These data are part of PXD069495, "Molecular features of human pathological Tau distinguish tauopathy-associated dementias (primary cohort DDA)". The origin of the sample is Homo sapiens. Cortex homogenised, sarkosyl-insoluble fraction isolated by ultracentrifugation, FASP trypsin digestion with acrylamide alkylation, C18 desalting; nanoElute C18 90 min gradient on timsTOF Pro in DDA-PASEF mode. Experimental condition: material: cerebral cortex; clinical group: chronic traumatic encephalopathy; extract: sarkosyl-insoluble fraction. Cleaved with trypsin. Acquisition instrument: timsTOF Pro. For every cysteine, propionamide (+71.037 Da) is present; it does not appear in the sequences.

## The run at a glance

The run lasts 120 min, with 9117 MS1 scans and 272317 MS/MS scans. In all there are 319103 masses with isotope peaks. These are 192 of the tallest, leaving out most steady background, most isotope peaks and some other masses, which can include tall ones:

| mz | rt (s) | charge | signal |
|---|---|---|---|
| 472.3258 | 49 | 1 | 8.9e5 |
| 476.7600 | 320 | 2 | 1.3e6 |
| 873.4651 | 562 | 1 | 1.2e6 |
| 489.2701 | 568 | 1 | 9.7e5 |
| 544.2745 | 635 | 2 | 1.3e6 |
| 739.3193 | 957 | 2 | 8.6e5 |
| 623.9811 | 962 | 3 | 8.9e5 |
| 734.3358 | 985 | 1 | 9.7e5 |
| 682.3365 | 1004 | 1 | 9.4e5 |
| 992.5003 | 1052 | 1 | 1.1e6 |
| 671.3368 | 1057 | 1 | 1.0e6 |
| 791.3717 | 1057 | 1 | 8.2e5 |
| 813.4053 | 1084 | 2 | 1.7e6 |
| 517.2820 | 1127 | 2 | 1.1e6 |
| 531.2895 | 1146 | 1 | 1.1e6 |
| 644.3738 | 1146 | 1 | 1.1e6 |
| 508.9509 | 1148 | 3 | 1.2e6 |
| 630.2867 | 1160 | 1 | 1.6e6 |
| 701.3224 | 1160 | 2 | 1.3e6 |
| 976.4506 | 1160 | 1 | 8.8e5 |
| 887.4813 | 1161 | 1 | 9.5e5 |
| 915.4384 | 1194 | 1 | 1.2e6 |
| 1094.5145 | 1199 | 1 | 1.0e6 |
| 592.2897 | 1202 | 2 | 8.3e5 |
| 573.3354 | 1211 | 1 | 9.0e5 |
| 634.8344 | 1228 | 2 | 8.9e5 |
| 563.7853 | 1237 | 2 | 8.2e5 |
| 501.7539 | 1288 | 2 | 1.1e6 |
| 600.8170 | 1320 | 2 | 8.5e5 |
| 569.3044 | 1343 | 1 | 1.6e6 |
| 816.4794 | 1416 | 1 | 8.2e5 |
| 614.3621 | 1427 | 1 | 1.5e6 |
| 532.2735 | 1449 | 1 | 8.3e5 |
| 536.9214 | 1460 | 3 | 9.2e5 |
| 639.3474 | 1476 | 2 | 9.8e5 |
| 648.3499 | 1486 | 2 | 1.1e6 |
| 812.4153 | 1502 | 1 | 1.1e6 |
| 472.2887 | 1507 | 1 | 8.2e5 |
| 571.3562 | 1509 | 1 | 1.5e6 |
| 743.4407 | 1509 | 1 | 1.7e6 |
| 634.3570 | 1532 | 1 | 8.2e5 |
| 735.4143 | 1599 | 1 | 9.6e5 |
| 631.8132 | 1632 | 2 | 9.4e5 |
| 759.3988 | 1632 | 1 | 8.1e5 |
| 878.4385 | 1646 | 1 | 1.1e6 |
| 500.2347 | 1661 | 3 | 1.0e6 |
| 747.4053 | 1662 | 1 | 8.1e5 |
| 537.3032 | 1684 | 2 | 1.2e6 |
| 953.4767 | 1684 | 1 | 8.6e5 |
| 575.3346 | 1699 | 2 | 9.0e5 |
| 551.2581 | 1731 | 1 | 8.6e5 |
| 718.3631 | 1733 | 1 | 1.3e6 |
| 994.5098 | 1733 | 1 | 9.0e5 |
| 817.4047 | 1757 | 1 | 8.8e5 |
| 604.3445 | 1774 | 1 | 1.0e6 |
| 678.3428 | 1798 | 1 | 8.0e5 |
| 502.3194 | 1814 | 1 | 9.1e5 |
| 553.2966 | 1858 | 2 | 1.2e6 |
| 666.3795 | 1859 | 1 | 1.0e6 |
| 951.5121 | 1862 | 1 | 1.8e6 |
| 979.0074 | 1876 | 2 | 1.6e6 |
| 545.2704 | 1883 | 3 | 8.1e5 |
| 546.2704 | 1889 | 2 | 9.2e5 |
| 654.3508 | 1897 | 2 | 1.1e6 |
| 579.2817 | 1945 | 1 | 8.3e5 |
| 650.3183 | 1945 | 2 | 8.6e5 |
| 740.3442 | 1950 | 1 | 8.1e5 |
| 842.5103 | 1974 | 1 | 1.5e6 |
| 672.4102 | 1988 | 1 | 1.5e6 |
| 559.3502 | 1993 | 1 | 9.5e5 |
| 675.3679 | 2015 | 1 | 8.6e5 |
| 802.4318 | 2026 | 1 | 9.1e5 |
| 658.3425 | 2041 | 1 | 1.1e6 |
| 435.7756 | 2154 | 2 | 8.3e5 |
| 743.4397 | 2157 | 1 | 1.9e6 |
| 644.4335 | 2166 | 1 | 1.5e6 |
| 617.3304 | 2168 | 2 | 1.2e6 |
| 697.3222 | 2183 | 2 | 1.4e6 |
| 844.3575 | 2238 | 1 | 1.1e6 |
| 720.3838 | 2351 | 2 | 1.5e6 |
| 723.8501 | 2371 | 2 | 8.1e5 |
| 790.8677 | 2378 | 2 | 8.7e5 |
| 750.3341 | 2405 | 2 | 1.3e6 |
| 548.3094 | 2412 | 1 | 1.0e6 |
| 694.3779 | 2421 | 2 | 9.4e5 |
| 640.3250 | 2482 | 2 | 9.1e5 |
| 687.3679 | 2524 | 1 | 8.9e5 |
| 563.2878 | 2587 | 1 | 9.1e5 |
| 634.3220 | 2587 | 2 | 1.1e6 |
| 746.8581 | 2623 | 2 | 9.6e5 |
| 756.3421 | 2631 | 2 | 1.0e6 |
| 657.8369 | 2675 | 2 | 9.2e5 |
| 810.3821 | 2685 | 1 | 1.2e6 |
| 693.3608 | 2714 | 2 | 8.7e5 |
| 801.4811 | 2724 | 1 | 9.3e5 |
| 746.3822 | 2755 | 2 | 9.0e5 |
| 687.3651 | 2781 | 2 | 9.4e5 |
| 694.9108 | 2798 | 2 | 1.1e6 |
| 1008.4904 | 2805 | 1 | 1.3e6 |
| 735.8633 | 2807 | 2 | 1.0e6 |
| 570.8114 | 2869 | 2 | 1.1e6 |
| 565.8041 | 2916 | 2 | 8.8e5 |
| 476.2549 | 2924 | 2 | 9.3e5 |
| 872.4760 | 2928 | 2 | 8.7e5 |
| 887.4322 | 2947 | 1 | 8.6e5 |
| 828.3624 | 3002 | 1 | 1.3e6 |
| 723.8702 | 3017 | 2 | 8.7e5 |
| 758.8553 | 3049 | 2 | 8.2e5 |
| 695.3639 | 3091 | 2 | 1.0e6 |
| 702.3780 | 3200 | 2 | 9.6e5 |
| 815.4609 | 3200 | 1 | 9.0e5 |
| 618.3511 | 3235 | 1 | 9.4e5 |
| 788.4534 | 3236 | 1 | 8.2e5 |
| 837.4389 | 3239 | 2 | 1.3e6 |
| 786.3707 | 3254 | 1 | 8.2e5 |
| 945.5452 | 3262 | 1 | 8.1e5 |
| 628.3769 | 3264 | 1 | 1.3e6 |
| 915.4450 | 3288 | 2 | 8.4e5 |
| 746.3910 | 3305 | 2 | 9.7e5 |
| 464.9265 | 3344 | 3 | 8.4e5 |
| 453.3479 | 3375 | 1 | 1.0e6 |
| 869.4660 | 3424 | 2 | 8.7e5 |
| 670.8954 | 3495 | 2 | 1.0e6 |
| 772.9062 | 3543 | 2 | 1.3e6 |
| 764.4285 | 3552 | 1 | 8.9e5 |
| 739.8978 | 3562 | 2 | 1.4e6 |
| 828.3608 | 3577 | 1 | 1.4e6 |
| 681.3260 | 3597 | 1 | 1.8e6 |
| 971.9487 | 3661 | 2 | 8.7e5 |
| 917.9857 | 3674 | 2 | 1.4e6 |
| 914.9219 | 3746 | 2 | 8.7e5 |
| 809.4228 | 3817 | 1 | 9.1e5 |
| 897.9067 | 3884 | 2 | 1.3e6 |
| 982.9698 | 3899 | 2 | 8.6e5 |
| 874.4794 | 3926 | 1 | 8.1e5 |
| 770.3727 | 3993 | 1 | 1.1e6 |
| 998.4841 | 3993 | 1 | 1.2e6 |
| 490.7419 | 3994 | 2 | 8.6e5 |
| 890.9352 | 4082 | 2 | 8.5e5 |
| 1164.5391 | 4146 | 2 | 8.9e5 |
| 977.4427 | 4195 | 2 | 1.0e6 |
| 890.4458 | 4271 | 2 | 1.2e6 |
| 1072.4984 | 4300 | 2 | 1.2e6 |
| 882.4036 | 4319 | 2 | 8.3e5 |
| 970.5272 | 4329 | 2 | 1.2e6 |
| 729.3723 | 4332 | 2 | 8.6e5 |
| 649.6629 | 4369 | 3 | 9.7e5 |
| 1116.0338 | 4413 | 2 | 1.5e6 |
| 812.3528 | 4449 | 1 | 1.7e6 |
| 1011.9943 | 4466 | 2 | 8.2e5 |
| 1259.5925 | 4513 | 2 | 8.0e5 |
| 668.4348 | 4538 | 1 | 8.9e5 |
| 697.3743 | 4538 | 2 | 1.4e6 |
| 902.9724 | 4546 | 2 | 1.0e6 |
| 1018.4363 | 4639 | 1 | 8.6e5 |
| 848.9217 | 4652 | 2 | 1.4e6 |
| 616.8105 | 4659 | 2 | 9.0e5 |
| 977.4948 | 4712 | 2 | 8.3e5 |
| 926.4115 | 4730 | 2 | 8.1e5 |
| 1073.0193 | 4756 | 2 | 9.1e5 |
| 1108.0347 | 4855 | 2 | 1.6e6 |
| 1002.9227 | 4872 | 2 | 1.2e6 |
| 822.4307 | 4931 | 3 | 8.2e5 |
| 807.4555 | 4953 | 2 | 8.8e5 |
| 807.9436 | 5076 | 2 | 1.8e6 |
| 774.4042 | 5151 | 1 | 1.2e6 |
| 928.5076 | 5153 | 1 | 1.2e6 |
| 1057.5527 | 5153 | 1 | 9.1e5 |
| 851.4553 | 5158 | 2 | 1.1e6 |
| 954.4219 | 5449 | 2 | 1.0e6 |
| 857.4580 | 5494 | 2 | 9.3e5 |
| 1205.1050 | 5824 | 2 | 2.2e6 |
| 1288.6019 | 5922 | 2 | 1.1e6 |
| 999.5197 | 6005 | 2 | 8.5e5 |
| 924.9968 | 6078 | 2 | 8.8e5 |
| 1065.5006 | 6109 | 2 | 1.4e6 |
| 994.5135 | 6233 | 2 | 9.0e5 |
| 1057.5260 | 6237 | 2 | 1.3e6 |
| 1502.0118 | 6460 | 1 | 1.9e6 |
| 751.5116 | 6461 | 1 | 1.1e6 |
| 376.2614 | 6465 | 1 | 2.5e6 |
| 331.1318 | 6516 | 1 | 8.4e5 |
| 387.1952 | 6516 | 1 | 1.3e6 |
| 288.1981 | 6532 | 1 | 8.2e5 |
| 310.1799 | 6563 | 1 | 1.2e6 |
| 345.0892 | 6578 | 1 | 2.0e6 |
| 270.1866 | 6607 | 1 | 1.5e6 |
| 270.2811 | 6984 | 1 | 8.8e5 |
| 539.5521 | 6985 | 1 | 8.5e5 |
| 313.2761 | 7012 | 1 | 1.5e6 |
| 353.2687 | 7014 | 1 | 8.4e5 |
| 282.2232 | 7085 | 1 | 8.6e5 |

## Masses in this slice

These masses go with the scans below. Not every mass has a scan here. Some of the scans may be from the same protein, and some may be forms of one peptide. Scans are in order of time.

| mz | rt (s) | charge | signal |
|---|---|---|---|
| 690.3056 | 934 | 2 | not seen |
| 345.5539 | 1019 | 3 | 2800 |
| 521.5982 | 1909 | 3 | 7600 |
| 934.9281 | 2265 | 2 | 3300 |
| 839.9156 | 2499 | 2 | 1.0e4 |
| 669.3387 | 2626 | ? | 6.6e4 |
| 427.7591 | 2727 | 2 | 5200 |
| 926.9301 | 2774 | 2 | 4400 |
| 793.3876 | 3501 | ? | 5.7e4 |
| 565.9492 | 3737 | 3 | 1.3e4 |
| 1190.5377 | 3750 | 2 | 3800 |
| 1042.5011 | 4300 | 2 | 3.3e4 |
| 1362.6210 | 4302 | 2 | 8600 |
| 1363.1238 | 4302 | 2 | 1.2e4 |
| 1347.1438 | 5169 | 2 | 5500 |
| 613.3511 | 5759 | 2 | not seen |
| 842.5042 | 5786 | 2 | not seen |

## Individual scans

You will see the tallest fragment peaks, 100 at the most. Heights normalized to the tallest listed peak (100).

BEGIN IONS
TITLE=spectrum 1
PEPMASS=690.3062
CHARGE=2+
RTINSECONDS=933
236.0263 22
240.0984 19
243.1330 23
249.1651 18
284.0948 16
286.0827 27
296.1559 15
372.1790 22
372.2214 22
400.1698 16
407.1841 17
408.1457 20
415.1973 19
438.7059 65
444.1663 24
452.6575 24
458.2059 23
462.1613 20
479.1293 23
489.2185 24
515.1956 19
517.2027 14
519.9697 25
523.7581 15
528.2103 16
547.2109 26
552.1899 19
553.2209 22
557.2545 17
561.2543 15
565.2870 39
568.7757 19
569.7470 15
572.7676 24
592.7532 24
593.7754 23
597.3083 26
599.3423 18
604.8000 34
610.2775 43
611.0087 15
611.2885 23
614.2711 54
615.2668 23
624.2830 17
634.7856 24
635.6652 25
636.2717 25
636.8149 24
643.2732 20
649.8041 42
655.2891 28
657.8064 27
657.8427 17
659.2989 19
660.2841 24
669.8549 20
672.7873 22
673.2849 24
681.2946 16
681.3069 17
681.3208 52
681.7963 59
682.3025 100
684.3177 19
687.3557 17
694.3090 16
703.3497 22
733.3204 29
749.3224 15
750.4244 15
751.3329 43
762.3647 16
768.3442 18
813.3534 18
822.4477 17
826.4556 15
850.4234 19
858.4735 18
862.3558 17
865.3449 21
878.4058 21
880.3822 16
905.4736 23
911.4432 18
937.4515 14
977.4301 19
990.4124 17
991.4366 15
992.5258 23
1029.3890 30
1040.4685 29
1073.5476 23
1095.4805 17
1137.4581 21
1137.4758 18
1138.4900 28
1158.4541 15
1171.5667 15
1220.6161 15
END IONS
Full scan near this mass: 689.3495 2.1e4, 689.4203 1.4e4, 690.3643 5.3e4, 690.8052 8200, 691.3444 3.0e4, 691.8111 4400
Ions assigned: 444.1663 is y3 +HCN, 557.2545 is y4 +I, 614.2711 is y5 +G, 751.3329 is y6 +H, 1137.4758 is y9 +EEQ, 243.1330 is b2 +EL, 372.1790 is b3 +E, 624.2830 is b10^2, 862.3558 is y7-NH3, 990.4124 is y8-H2O, 749.3224 is b6-NH3, 615.2668 is b10-H2O^2, 681.2946 is precursor-H2O^2, 681.7963 is precursor-NH3^2
ID: ELEEQHGIHCN (99%)

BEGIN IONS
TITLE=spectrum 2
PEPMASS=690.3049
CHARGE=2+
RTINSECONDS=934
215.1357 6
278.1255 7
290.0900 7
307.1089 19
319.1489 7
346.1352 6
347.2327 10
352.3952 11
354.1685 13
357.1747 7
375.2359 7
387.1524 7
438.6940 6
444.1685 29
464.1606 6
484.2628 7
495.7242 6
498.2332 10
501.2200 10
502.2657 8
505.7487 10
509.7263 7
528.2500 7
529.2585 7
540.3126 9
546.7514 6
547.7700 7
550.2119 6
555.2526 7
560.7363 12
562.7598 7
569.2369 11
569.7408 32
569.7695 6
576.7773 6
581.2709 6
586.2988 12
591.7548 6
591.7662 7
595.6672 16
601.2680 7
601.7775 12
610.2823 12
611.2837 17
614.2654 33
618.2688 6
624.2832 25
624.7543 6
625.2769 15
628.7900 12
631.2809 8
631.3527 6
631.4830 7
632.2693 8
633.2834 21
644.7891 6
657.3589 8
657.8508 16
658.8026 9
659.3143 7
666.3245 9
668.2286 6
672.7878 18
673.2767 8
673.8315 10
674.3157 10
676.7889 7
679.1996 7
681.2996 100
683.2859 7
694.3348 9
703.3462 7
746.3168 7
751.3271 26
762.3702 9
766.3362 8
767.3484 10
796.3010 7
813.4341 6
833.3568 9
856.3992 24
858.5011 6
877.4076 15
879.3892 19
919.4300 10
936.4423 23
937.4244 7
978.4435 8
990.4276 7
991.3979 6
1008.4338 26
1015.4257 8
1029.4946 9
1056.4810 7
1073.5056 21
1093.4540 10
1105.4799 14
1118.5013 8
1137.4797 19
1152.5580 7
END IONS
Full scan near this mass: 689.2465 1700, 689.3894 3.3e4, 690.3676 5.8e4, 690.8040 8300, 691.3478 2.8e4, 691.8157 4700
The same precursor as scan 1 and at about the same time. Shared peaks include that scan's b10^2, y3, y5, y6 and y9.
Ions assigned: 307.1089 is y2 +CN, 444.1685 is y3 +H, 614.2654 is y5 +GI, 751.3271 is y6 +H, 879.3892 is y7 +Q, 1008.4338 is y8 +E, 1137.4797 is y9 +E, 569.2369 is y9^2, 501.2200 is b4, 766.3362 is b6 +QH, 936.4423 is b8 +GI, 1073.5056 is b9 +H, 624.2832 is b10^2 +C, 990.4276 is y8-H2O, 991.3979 is y8-NH3, 560.7363 is y9-NH3^2, 354.1685 is b3-H2O, 919.4300 is b8-NH3, 1056.4810 is b9-NH3, 528.2500 is b9-H2O^2, 215.1357 is a2, 681.2996 is precursor-H2O^2, 387.1524 is int. EEQ
ID: ELEEQHGIHCN (99%)

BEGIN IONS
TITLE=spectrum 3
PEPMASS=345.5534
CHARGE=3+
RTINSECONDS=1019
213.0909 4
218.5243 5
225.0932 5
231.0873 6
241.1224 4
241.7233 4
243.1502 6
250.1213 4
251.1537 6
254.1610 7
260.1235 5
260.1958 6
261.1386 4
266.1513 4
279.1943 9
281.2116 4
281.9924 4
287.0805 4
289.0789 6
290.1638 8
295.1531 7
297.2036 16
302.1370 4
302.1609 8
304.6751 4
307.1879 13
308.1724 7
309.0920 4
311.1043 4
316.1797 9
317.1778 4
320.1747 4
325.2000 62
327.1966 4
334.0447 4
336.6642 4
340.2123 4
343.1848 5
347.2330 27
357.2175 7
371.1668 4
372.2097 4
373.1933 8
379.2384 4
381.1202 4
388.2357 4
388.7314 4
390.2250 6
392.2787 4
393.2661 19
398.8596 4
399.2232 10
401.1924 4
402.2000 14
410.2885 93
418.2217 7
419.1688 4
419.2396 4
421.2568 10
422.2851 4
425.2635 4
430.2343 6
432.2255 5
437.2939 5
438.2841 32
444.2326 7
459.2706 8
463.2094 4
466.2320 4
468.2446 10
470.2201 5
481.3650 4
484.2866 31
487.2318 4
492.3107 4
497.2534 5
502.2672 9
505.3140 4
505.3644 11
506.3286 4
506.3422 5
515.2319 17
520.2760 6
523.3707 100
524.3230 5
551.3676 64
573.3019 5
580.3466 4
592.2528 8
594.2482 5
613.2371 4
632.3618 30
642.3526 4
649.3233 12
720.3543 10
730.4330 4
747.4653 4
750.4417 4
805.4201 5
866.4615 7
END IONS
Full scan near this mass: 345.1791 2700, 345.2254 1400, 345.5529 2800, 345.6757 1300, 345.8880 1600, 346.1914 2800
Ions assigned: 260.1958 is y2 +LK, 347.2330 is y3 +S, 484.2866 is y4 +H, 254.1610 is b2 +RP, 325.2000 is b3 +A, 438.2841 is b4 +I, 551.3676 is b5 +L, 388.2357 is b7^2 +HS, 580.3466 is y5-NH3, 307.1879 is b3-H2O, 308.1724 is b3-NH3, 421.2568 is b4-NH3, 297.2036 is a3, 410.2885 is a4, 523.3707 is a5
ID: RPAILHSLK (99%)

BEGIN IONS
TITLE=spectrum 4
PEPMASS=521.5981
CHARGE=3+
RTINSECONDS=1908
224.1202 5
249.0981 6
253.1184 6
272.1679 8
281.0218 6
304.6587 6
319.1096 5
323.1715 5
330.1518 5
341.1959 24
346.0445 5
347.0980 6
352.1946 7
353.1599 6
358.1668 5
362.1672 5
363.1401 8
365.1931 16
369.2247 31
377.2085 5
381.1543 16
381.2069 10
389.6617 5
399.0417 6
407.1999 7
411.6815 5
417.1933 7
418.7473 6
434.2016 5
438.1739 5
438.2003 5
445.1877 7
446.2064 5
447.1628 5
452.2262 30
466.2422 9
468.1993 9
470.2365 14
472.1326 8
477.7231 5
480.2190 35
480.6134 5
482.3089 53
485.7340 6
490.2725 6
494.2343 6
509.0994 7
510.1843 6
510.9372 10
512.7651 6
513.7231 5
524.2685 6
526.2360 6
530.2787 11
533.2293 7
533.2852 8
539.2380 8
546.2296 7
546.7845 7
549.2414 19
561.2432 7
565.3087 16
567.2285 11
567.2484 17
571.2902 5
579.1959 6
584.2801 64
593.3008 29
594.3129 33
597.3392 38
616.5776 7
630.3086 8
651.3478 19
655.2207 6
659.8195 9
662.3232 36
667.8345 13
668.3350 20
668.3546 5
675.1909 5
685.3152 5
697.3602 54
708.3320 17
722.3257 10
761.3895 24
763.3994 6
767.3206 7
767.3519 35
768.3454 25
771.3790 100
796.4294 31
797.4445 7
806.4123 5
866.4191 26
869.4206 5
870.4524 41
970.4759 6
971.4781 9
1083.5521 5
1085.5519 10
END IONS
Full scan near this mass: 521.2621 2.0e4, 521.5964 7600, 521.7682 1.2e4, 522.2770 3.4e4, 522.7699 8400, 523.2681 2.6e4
Ions assigned: 341.1959 is y3 +HGK, 470.2365 is y4 +E, 584.2801 is y5 +N, 697.3602 is y6 +I, 796.4294 is y7 +V, 970.4759 is y8 +C, 485.7340 is y8^2, 1083.5521 is y9 +I, 667.8345 is y11^2 +NH, 480.2190 is b4, 593.3008 is b5 +I, 767.3519 is b6 +C, 866.4191 is b7 +V, 452.2262 is y4-H2O, 567.2484 is y5-NH3, 533.2852 is y9-H2O^2, 565.3087 is a5, 363.1401 is int. NEH-H2O, 365.1931 is int. LNH, 381.1543 is int. NEH, 438.1739 is int. NEHG, 494.2343 is int. INEH, 539.2380 is int. NHIC, 668.3350 is y11^2+i
ID: DLNHICVINEHGK (99%)
Looks chimeric with: TAVCDIPPR [z=2] - 369.2247 is y3, 446.2064 is b4, 482.3089 is y4, 771.3790 is y6, 870.4524 is y7

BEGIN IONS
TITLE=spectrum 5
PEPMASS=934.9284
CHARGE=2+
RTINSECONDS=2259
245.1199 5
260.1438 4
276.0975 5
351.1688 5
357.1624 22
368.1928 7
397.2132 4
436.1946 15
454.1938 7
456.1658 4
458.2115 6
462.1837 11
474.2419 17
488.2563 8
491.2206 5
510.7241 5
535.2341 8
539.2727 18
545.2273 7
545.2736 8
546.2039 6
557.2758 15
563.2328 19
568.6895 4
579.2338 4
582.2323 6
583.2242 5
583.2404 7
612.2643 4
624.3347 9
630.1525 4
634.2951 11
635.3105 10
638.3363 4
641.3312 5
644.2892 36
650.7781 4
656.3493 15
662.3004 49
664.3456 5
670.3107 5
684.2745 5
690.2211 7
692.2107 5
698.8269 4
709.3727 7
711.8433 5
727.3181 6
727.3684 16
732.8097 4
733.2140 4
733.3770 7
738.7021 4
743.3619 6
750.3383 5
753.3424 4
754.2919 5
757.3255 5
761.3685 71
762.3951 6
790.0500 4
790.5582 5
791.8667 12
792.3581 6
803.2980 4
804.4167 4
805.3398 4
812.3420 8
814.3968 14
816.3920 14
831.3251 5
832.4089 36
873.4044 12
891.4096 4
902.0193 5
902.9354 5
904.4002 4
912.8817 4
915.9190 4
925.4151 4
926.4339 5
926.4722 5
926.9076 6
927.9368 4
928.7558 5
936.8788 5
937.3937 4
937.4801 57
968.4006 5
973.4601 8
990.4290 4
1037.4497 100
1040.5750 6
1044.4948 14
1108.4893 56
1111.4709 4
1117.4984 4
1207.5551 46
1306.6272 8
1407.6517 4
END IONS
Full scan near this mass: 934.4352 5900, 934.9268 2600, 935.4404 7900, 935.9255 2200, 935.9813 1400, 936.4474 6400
Ions assigned: 436.1946 is y3 +CSR, 583.2404 is y4 +M(ox), 684.2745 is y5 +T, 812.3420 is y6 +Q, 1037.4497 is y8 +PQ, 1108.4893 is y9 +A, 1207.5551 is y10 +V, 1306.6272 is y11 +V, 462.1837 is b3 +CIC, 563.2328 is b4 +T, 662.3004 is b5 +V, 761.3685 is b6 +V, 832.4089 is b7 +A, 1044.4948 is y9-CH4SO, 545.2273 is b4-H2O, 644.2892 is b5-H2O, 743.3619 is b6-H2O, 814.3968 is b7-H2O, 260.1438 is a2, 535.2341 is a4, 733.3770 is a6, 804.4167 is a7, 902.9354 is precursor-CH4SO^2, 474.2419 is int. CTVV, 488.2563 is int. ICTV
ID: CICTVVAPQQTM(ox)CSR (99%)

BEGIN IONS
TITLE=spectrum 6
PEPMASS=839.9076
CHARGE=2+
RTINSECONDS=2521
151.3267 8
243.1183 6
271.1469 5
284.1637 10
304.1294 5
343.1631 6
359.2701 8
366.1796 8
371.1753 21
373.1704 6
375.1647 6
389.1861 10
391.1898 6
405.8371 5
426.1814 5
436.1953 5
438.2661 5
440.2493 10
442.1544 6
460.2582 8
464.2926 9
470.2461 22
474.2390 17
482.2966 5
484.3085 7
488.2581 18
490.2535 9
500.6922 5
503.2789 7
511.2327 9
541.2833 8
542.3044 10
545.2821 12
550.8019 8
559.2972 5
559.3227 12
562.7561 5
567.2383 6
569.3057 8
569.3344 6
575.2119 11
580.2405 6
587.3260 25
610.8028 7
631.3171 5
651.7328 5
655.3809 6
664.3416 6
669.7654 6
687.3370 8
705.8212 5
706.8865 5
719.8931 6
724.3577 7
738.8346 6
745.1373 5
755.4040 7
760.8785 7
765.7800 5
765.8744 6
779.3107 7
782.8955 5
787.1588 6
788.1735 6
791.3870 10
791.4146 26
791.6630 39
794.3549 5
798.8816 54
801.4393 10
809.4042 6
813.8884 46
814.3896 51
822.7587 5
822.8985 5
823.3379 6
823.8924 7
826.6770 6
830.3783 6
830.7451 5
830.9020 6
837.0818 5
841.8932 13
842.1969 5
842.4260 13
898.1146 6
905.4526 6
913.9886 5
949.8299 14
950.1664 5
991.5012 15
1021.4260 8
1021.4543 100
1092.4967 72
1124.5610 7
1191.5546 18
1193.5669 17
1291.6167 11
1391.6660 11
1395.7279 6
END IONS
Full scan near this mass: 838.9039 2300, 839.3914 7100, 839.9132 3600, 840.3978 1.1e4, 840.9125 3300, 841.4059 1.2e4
Ions assigned: 436.1953 is y3 +CSR, 567.2383 is y4 +M, 1021.4543 is y8, 511.2327 is y8^2, 1092.4967 is y9 +A, 1191.5546 is y10 +V, 1391.6660 is y12 +TV, 389.1861 is b3 +ICT, 488.2581 is b4 +V, 587.3260 is b5 +V, 755.4040 is b7 +AP, 779.3107 is y6-NH3, 687.3370 is y12-H2O^2, 371.1753 is b3-H2O, 470.2461 is b4-H2O, 569.3057 is b5-H2O, 460.2582 is a4, 830.9020 is precursor-H2O^2, 474.2390 is int. CTVV
ID: ICTVVAPQQTMCSR (99%)

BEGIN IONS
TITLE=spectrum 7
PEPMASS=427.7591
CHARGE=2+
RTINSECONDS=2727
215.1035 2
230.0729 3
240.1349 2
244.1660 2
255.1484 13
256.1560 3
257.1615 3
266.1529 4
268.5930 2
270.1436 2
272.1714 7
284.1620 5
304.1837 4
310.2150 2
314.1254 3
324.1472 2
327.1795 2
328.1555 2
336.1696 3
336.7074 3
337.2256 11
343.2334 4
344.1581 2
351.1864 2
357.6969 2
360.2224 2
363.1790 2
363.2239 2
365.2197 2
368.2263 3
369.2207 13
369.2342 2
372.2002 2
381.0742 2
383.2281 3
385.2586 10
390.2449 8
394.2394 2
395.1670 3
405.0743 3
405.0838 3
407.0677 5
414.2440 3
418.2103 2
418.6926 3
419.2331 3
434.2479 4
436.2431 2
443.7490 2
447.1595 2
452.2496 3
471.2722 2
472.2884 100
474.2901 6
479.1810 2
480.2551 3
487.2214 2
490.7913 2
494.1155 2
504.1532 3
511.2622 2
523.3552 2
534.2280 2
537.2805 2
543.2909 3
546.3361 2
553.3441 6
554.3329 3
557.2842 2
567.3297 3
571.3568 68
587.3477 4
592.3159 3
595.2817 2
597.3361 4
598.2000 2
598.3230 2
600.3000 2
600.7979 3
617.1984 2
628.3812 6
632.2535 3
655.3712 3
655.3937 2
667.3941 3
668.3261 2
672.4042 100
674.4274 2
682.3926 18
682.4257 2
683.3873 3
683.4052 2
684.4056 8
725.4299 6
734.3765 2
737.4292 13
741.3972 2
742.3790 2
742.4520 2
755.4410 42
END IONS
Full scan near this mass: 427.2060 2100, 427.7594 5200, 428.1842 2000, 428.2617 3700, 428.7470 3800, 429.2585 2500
Ions assigned: 272.1714 is y2 +PR, 385.2586 is y3 +I, 472.2884 is y4 +S, 270.1436 is b2 +(fo)-QL, 383.2281 is b3 +L, 255.1484 is y2-NH3, 368.2263 is y3-NH3, 365.2197 is b3-H2O, 452.2496 is b4-H2O
ID: (fo)-QLLSIPR (70%); or other (30%)

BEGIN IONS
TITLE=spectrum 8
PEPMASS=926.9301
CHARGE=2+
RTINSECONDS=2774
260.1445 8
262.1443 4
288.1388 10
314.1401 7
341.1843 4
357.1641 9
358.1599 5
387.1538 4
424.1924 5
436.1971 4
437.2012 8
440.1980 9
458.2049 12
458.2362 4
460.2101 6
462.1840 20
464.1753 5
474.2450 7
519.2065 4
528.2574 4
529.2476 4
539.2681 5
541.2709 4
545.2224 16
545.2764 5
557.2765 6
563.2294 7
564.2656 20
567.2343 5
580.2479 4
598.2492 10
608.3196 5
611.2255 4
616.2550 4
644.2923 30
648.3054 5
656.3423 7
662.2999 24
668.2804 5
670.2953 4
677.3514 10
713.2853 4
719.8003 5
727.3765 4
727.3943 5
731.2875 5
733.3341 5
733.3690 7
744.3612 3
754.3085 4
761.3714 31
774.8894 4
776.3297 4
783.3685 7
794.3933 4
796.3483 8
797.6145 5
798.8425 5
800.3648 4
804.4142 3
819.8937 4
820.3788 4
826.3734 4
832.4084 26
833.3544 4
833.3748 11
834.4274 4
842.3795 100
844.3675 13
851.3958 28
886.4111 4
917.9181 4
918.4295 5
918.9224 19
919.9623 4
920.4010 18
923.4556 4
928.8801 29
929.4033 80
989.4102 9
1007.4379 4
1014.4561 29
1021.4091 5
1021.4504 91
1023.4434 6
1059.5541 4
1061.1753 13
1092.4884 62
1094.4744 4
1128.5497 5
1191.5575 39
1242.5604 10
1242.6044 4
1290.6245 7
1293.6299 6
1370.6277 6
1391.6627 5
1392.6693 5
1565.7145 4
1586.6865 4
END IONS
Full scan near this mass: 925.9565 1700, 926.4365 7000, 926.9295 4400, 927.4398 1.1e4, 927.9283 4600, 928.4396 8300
Compared with scan 5, the neutral mass is about 16.00 Da lighter. Recurring here: that scan's b3, b4, b5, b6, b7 and y3. Moved by the same mass: scan 5's y4 to 567.2343, y5 to 668.2804, y6 to 796.3483, y8 to 1021.4504, y9 to 1092.4884.
Ions assigned: 436.1971 is y3 +CSR, 567.2343 is y4 +M, 668.2804 is y5 +T, 796.3483 is y6 +Q, 1021.4504 is y8 +PQ, 1092.4884 is y9 +A, 1191.5575 is y10 +V, 1290.6245 is y11 +V, 1391.6627 is y12 +T, 1565.7145 is y13 +C, 783.3685 is y13^2, 288.1388 is b2 +CI, 462.1840 is b3 +C, 563.2294 is b4 +T, 662.2999 is b5 +V, 761.3714 is b6 +V, 832.4084 is b7 +A, 545.2224 is b4-H2O, 644.2923 is b5-H2O, 260.1445 is a2, 733.3690 is a6, 917.9181 is precursor-H2O^2, 918.4295 is precursor-NH3^2, 1392.6693 is y12+i
ID: CICTVVAPQQTMCSR (99%)

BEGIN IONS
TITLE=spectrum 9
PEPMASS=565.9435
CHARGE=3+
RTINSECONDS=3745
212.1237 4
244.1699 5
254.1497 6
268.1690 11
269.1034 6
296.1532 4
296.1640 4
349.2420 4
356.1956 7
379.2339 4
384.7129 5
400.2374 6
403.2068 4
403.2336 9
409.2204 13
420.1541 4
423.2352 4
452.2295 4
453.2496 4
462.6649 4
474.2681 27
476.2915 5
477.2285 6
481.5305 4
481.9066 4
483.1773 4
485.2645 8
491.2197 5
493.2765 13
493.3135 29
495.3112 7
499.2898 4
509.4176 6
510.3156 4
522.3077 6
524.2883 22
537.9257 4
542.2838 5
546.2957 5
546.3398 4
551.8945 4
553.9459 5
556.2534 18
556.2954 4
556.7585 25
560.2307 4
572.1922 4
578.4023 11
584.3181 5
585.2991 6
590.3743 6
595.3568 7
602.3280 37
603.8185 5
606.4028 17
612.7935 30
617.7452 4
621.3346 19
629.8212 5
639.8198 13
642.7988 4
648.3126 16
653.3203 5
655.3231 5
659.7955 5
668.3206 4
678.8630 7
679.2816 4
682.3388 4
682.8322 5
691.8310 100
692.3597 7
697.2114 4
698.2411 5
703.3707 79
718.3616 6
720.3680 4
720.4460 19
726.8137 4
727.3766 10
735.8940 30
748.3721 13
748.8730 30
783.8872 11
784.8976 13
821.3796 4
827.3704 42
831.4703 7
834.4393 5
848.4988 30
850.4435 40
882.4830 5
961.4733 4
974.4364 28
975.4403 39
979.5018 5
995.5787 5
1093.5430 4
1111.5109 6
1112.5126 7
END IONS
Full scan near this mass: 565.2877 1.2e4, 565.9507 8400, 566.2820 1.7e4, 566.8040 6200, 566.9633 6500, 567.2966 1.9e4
Ions assigned: 423.2352 is y3 +FTR, 212.1237 is y3^2, 524.2883 is y4 +T, 653.3203 is y5 +E, 827.3704 is y6 +C, 974.4364 is y7 +F, 1111.5109 is y8 +H, 556.2534 is y8^2, 612.7935 is y9^2 +L, 648.3126 is y10^2 +A, 691.8310 is y11^2 +S, 748.3721 is y12^2 +I, 783.8872 is y13^2 +A, 682.8322 is y11-H2O^2, 296.1640 is b3-H2O, 409.2204 is int. SALH, 1112.5126 is y8+i
ID: EAISALHFCETFTR (99%)

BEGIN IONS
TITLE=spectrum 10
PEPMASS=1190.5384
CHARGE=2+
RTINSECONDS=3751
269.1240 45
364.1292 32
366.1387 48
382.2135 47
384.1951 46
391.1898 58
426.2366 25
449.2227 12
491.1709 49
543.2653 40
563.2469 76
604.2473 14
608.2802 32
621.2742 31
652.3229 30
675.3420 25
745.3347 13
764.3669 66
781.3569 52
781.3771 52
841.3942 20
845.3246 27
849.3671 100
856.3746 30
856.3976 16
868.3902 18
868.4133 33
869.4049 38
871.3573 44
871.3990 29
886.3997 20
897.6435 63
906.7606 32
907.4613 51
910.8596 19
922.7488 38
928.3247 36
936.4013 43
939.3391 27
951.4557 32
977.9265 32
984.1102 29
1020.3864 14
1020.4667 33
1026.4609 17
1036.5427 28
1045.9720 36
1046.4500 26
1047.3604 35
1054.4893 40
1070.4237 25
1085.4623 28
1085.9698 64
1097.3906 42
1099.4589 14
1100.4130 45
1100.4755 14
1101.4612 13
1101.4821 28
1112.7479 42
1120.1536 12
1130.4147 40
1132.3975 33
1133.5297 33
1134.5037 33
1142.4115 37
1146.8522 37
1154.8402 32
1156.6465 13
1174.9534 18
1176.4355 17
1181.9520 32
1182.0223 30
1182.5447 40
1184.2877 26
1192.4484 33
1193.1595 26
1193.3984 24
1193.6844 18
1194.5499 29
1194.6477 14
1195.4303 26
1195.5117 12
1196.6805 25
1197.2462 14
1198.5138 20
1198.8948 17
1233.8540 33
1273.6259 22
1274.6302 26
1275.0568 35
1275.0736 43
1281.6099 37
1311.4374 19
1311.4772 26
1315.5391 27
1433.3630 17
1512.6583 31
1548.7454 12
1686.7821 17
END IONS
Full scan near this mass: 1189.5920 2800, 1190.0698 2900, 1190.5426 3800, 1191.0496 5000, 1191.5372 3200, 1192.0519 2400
Ions assigned: 563.2469 is y5, 849.3671 is y8 +SAQ, 936.4013 is y9 +S, 1099.4589 is y10 +Y, 1198.5138 is y11 +V, 1512.6583 is y13 +WQ, 977.9265 is y17^2, 1085.4623 is y19^2 +TN, 426.2366 is b4, 652.3229 is b6 +PE, 781.3771 is b7 +E, 868.4133 is b8 +S, 1054.4893 is b9 +W, 1182.5447 is b10 +Q, 1281.6099 is b11 +V, 856.3746 is y15-NH3^2, 1182.0223 is precursor-NH3^2, 1085.9698 is y19^2+i
ID: LPTNPEESWQVYSSAQDSEGR (98%)

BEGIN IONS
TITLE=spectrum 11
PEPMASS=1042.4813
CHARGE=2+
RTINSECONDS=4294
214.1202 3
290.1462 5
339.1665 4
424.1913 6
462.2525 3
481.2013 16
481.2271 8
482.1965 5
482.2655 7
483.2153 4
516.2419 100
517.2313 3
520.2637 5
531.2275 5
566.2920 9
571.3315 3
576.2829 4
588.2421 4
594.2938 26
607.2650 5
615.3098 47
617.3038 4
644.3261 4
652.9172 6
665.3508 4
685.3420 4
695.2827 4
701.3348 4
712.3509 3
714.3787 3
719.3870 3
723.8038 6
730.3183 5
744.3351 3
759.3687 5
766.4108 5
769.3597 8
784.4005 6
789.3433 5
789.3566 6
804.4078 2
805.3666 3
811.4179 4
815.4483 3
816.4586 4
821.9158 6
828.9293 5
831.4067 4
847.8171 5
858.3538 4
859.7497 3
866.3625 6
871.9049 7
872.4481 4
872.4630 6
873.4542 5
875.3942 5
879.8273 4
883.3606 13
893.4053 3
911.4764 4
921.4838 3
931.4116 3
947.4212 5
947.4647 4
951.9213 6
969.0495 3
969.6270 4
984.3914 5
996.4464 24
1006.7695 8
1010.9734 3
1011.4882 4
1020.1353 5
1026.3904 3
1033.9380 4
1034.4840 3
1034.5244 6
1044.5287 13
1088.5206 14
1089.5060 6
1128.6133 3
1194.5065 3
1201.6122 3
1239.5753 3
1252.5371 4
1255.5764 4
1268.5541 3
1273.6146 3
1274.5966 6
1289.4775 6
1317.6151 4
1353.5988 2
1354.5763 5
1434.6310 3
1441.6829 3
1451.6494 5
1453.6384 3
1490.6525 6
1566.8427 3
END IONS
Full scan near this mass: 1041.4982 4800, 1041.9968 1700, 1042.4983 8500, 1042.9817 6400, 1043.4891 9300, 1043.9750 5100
Ions assigned: 290.1462 is y2 +DR, 516.2419 is y4 +PE, 615.3098 is y5 +V, 714.3787 is y6 +V, 872.4481 is y8 +GT, 1088.5206 is y10 +SE, 1201.6122 is y11 +I, 481.2013 is b6, 594.2938 is b7 +L, 883.3606 is b9 +CD, 996.4464 is b10 +I, 576.2829 is b7-H2O, 1194.5065 is b12-H2O, 1451.6494 is b15-H2O, 566.2920 is a7
ID: (pyro)-QPSGAGLCDISEGTVVPEDR (90%)

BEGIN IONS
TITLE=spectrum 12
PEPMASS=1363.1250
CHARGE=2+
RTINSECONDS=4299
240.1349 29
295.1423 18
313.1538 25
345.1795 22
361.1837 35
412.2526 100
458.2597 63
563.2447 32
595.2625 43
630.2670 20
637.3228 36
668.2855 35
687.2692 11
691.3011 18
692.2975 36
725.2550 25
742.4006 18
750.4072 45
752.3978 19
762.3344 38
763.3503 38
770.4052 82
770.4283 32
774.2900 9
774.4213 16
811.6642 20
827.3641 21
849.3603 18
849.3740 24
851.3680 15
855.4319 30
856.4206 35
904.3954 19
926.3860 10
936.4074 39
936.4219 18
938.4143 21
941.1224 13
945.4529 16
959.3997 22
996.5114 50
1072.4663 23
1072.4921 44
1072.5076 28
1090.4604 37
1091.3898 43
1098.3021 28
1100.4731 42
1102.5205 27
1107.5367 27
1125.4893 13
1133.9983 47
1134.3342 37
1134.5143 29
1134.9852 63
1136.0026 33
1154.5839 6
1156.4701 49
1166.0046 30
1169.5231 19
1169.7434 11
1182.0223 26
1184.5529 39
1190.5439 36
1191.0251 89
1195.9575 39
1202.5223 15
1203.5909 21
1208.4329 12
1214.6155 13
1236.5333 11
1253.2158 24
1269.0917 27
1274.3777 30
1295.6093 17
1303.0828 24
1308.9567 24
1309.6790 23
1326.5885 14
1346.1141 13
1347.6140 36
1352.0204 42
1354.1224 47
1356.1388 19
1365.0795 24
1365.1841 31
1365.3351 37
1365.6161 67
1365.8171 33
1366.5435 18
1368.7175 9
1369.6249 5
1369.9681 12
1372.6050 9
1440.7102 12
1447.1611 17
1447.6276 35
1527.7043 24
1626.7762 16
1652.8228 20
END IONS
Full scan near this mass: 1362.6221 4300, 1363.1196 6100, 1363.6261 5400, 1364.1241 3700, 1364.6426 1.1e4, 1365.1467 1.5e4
Ions assigned: 361.1837 is y3 +EGR, 563.2447 is y5 +DS, 691.3011 is y6 +Q, 762.3344 is y7 +A, 849.3740 is y8 +S, 936.4074 is y9 +S, 1326.5885 is y12 +QVY, 1133.9983 is y20^2, 1190.5439 is y21^2 +L, 345.1795 is b4, 458.2597 is b5 +L, 770.4052 is b8 +PTN, 996.5114 is b10 +PE, 1125.4893 is y20-NH3^2, 1182.0223 is y21-NH3^2, 752.3978 is b8-H2O, 1107.5367 is b11-H2O, 1354.1224 is precursor-NH3^2, 295.1423 is int. PTN-H2O, 313.1538 is int. PTN, 668.2855 is int. PTNPEE
ID: STGVLPTNPEESWQVYSSAQDSEGR as its M+1 isotope (90%)

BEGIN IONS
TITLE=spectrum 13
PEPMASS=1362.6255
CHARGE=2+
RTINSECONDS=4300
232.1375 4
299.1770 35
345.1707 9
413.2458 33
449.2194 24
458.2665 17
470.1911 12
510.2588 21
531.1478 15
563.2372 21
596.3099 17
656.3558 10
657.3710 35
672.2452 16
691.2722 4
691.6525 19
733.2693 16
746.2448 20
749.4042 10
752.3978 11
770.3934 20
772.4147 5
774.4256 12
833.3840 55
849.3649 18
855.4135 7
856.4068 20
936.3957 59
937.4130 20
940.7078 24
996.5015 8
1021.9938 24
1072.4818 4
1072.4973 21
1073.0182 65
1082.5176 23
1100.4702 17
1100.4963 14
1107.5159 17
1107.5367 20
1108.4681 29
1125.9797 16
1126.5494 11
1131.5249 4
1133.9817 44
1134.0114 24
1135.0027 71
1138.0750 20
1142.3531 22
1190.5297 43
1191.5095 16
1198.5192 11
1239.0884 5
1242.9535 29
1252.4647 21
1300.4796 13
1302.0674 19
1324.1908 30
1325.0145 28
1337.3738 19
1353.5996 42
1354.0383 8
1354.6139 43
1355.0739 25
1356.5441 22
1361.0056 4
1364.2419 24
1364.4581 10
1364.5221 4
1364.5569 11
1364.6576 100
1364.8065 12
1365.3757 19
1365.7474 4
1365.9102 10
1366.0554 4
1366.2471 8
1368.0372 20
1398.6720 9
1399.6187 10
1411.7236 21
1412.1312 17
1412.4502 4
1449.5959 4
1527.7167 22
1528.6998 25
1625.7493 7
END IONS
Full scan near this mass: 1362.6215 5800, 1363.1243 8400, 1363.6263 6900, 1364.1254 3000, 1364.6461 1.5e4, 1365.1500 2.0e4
Compared with scan 10, the neutral mass is about 344.17 Da heavier. The peaks in common include that scan's y5, y8, y9 and y11. Shifted by that mass: that scan's b4 to 770.3934 (b8 here), b6 to 996.5015 (b10 here), b9 to 1398.6720 (b13 here), b11 to 1625.7493 (b15 here).
Ions assigned: 232.1375 is y2 +GR, 563.2372 is y5 +DSE, 849.3649 is y8 +SAQ, 936.3957 is y9 +S, 1198.5192 is y11 +VY, 1133.9817 is y20^2, 1190.5297 is y21^2 +L, 345.1707 is b4, 458.2665 is b5 +L, 656.3558 is b7 +PT, 770.3934 is b8 +N, 996.5015 is b10 +PE, 1398.6720 is b13 +ESW, 1625.7493 is b15 +QV, 752.3978 is b8-H2O, 1107.5367 is b11-H2O, 1353.5996 is precursor-H2O^2
ID: STGVLPTNPEESWQVYSSAQDSEGR (99%)

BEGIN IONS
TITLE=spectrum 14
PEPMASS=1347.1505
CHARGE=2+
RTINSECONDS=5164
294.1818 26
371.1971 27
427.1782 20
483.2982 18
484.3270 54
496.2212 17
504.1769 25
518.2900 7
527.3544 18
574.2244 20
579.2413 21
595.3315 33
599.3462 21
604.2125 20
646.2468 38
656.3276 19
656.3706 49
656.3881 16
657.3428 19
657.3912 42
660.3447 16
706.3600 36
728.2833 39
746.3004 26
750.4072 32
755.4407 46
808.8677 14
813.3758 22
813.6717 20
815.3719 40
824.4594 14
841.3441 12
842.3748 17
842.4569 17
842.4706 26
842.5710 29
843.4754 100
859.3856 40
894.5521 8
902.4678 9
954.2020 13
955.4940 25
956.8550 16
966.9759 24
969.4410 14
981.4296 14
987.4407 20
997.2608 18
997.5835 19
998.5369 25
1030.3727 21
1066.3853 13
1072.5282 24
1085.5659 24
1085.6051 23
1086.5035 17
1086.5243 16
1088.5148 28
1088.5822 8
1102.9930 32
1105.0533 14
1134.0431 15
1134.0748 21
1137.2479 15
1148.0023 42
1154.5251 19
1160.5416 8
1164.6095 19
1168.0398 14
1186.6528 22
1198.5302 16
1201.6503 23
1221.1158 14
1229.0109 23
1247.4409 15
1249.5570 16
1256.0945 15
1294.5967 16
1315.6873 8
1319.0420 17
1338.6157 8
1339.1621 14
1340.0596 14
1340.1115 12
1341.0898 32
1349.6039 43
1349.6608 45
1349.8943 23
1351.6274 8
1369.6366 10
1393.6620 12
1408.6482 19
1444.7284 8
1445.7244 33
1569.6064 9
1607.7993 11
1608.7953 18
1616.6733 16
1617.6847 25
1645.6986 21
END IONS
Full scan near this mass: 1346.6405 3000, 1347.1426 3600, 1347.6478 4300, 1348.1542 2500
Ions assigned: 484.3270 is y4, 599.3462 is y5 +D, 656.3706 is y6 +G, 755.4407 is y7 +V, 842.4706 is y8 +S, 1085.6051 is y11 +SGV, 1186.6528 is y12 +T, 1315.6873 is y13 +E, 1444.7284 is y14 +E, 1607.7993 is y15 +Y, 574.2244 is b5, 746.3004 is b7 +AT, 859.3856 is b8 +I, 987.4407 is b9 +Q, 1086.5035 is b10 +V, 1249.5570 is b11 +Y, 824.4594 is y8-H2O, 728.2833 is b7-H2O, 969.4410 is b9-H2O, 1338.6157 is precursor-NH3^2, 1608.7953 is y15+i
ID: (fo)-LEGDMATIQVYEETSGVSVGDPVLR (85%); or other (15%)

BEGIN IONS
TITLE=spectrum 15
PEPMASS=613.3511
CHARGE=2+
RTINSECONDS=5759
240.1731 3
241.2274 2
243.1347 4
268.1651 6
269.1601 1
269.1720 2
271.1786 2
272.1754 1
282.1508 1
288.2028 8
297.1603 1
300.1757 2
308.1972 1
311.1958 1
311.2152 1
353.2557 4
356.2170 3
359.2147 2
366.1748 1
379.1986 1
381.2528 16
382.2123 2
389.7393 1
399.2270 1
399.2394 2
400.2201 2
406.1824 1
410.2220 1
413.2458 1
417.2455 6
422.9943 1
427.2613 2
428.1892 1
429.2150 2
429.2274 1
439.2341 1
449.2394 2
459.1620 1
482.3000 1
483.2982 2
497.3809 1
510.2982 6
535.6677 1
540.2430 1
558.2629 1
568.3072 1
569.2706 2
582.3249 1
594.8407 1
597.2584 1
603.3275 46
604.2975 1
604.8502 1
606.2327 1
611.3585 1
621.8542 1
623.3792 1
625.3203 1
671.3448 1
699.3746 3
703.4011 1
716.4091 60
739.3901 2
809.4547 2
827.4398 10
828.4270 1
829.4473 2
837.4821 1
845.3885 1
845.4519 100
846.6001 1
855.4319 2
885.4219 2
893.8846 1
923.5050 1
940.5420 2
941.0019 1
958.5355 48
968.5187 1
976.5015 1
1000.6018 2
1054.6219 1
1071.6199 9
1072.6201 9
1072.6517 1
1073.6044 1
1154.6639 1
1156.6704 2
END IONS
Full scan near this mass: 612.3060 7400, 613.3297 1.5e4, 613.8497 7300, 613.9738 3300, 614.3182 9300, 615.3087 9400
Ions assigned: 716.4091 is y7, 845.4519 is y8 +E, 958.5355 is y9 +L, 1071.6199 is y10 +L, 268.1651 is b3 +GPL, 381.2528 is b4 +L, 510.2982 is b5 +E, 699.3746 is y7-NH3, 827.4398 is y8-H2O, 828.4270 is y8-NH3, 940.5420 is y9-H2O, 240.1731 is a3, 604.8502 is precursor-NH3^2, 243.1347 is int. LE, 356.2170 is int. LLE, 1072.6201 is y10+i
ID: GPLLESLGGRAR (55%); or other (45%)

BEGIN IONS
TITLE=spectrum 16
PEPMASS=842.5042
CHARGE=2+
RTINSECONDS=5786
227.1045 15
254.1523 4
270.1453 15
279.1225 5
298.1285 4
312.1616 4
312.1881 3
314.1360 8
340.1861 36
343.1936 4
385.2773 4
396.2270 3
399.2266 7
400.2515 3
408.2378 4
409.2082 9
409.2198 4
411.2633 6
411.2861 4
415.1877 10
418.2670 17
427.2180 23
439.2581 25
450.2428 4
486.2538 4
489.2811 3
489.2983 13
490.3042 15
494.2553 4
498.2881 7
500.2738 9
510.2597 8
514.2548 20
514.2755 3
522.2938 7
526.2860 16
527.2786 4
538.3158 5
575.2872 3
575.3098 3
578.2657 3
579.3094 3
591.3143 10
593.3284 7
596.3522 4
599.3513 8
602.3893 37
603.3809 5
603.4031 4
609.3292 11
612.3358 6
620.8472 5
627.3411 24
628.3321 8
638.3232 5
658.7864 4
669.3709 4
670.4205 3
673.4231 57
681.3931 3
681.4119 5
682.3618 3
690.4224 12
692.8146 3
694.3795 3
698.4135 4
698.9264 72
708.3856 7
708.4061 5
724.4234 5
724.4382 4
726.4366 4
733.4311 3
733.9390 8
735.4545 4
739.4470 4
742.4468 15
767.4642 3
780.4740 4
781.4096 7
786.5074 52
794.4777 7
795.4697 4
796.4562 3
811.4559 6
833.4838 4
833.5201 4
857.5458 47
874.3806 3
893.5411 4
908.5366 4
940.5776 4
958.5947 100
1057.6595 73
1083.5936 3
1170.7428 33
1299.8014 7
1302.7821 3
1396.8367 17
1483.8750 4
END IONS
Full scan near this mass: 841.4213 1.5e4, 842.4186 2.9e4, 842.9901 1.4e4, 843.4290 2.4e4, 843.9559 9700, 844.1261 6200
Ions assigned: nothing assigned
ID: unknown

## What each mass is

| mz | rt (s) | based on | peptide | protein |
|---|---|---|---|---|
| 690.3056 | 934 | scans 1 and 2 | ELEEQHGIHCN | TALDO1 |
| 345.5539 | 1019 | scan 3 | RPAILHSLK | STXBP5 (or a close relative) |
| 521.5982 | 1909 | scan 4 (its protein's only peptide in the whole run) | DLNHICVINEHGK | PRTFDC1 (rests on one peptide) |
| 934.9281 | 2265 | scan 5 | CICTVVAPQQTM(ox)CSR | OLFM1 |
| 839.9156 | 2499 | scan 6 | ICTVVAPQQTMCSR | OLFM1 |
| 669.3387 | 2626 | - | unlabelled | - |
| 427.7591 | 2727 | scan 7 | (fo)-QLLSIPR (uncertain) | SPEG, if the peptide is right |
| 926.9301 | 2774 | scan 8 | CICTVVAPQQTMCSR | OLFM1 |
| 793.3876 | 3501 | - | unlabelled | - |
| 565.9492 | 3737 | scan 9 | EAISALHFCETFTR | STXBP5 |
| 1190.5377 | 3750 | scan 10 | LPTNPEESWQVYSSAQDSEGR | OLFM1 |
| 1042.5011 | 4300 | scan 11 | (pyro)-QPSGAGLCDISEGTVVPEDR | STXBP5 |
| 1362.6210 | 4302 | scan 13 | STGVLPTNPEESWQVYSSAQDSEGR | OLFM1 |
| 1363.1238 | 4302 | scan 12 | STGVLPTNPEESWQVYSSAQDSEGR as its M+1 isotope | OLFM1 |
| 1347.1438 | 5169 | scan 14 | (fo)-LEGDMATIQVYEETSGVSVGDPVLR | ATP6V1A |
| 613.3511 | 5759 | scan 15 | GPLLESLGGRAR (uncertain) | SPEG, if the peptide is right |
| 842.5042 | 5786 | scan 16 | unlabelled | - |

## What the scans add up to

- Scans 3, 9 and 11: 3 peptides of Syntaxin-binding protein 5 (STXBP5, Q5T5C0). These scans cover residues 131-139, 690-709 and 792-805 of its 1151 residues. 1 of the peptides could also come from a close relative.
- Scans 5, 6, 8, 10, 12 and 13: 4 peptides of Noelin (OLFM1, Q99784). These scans cover residues 48-87 of its 485 residues.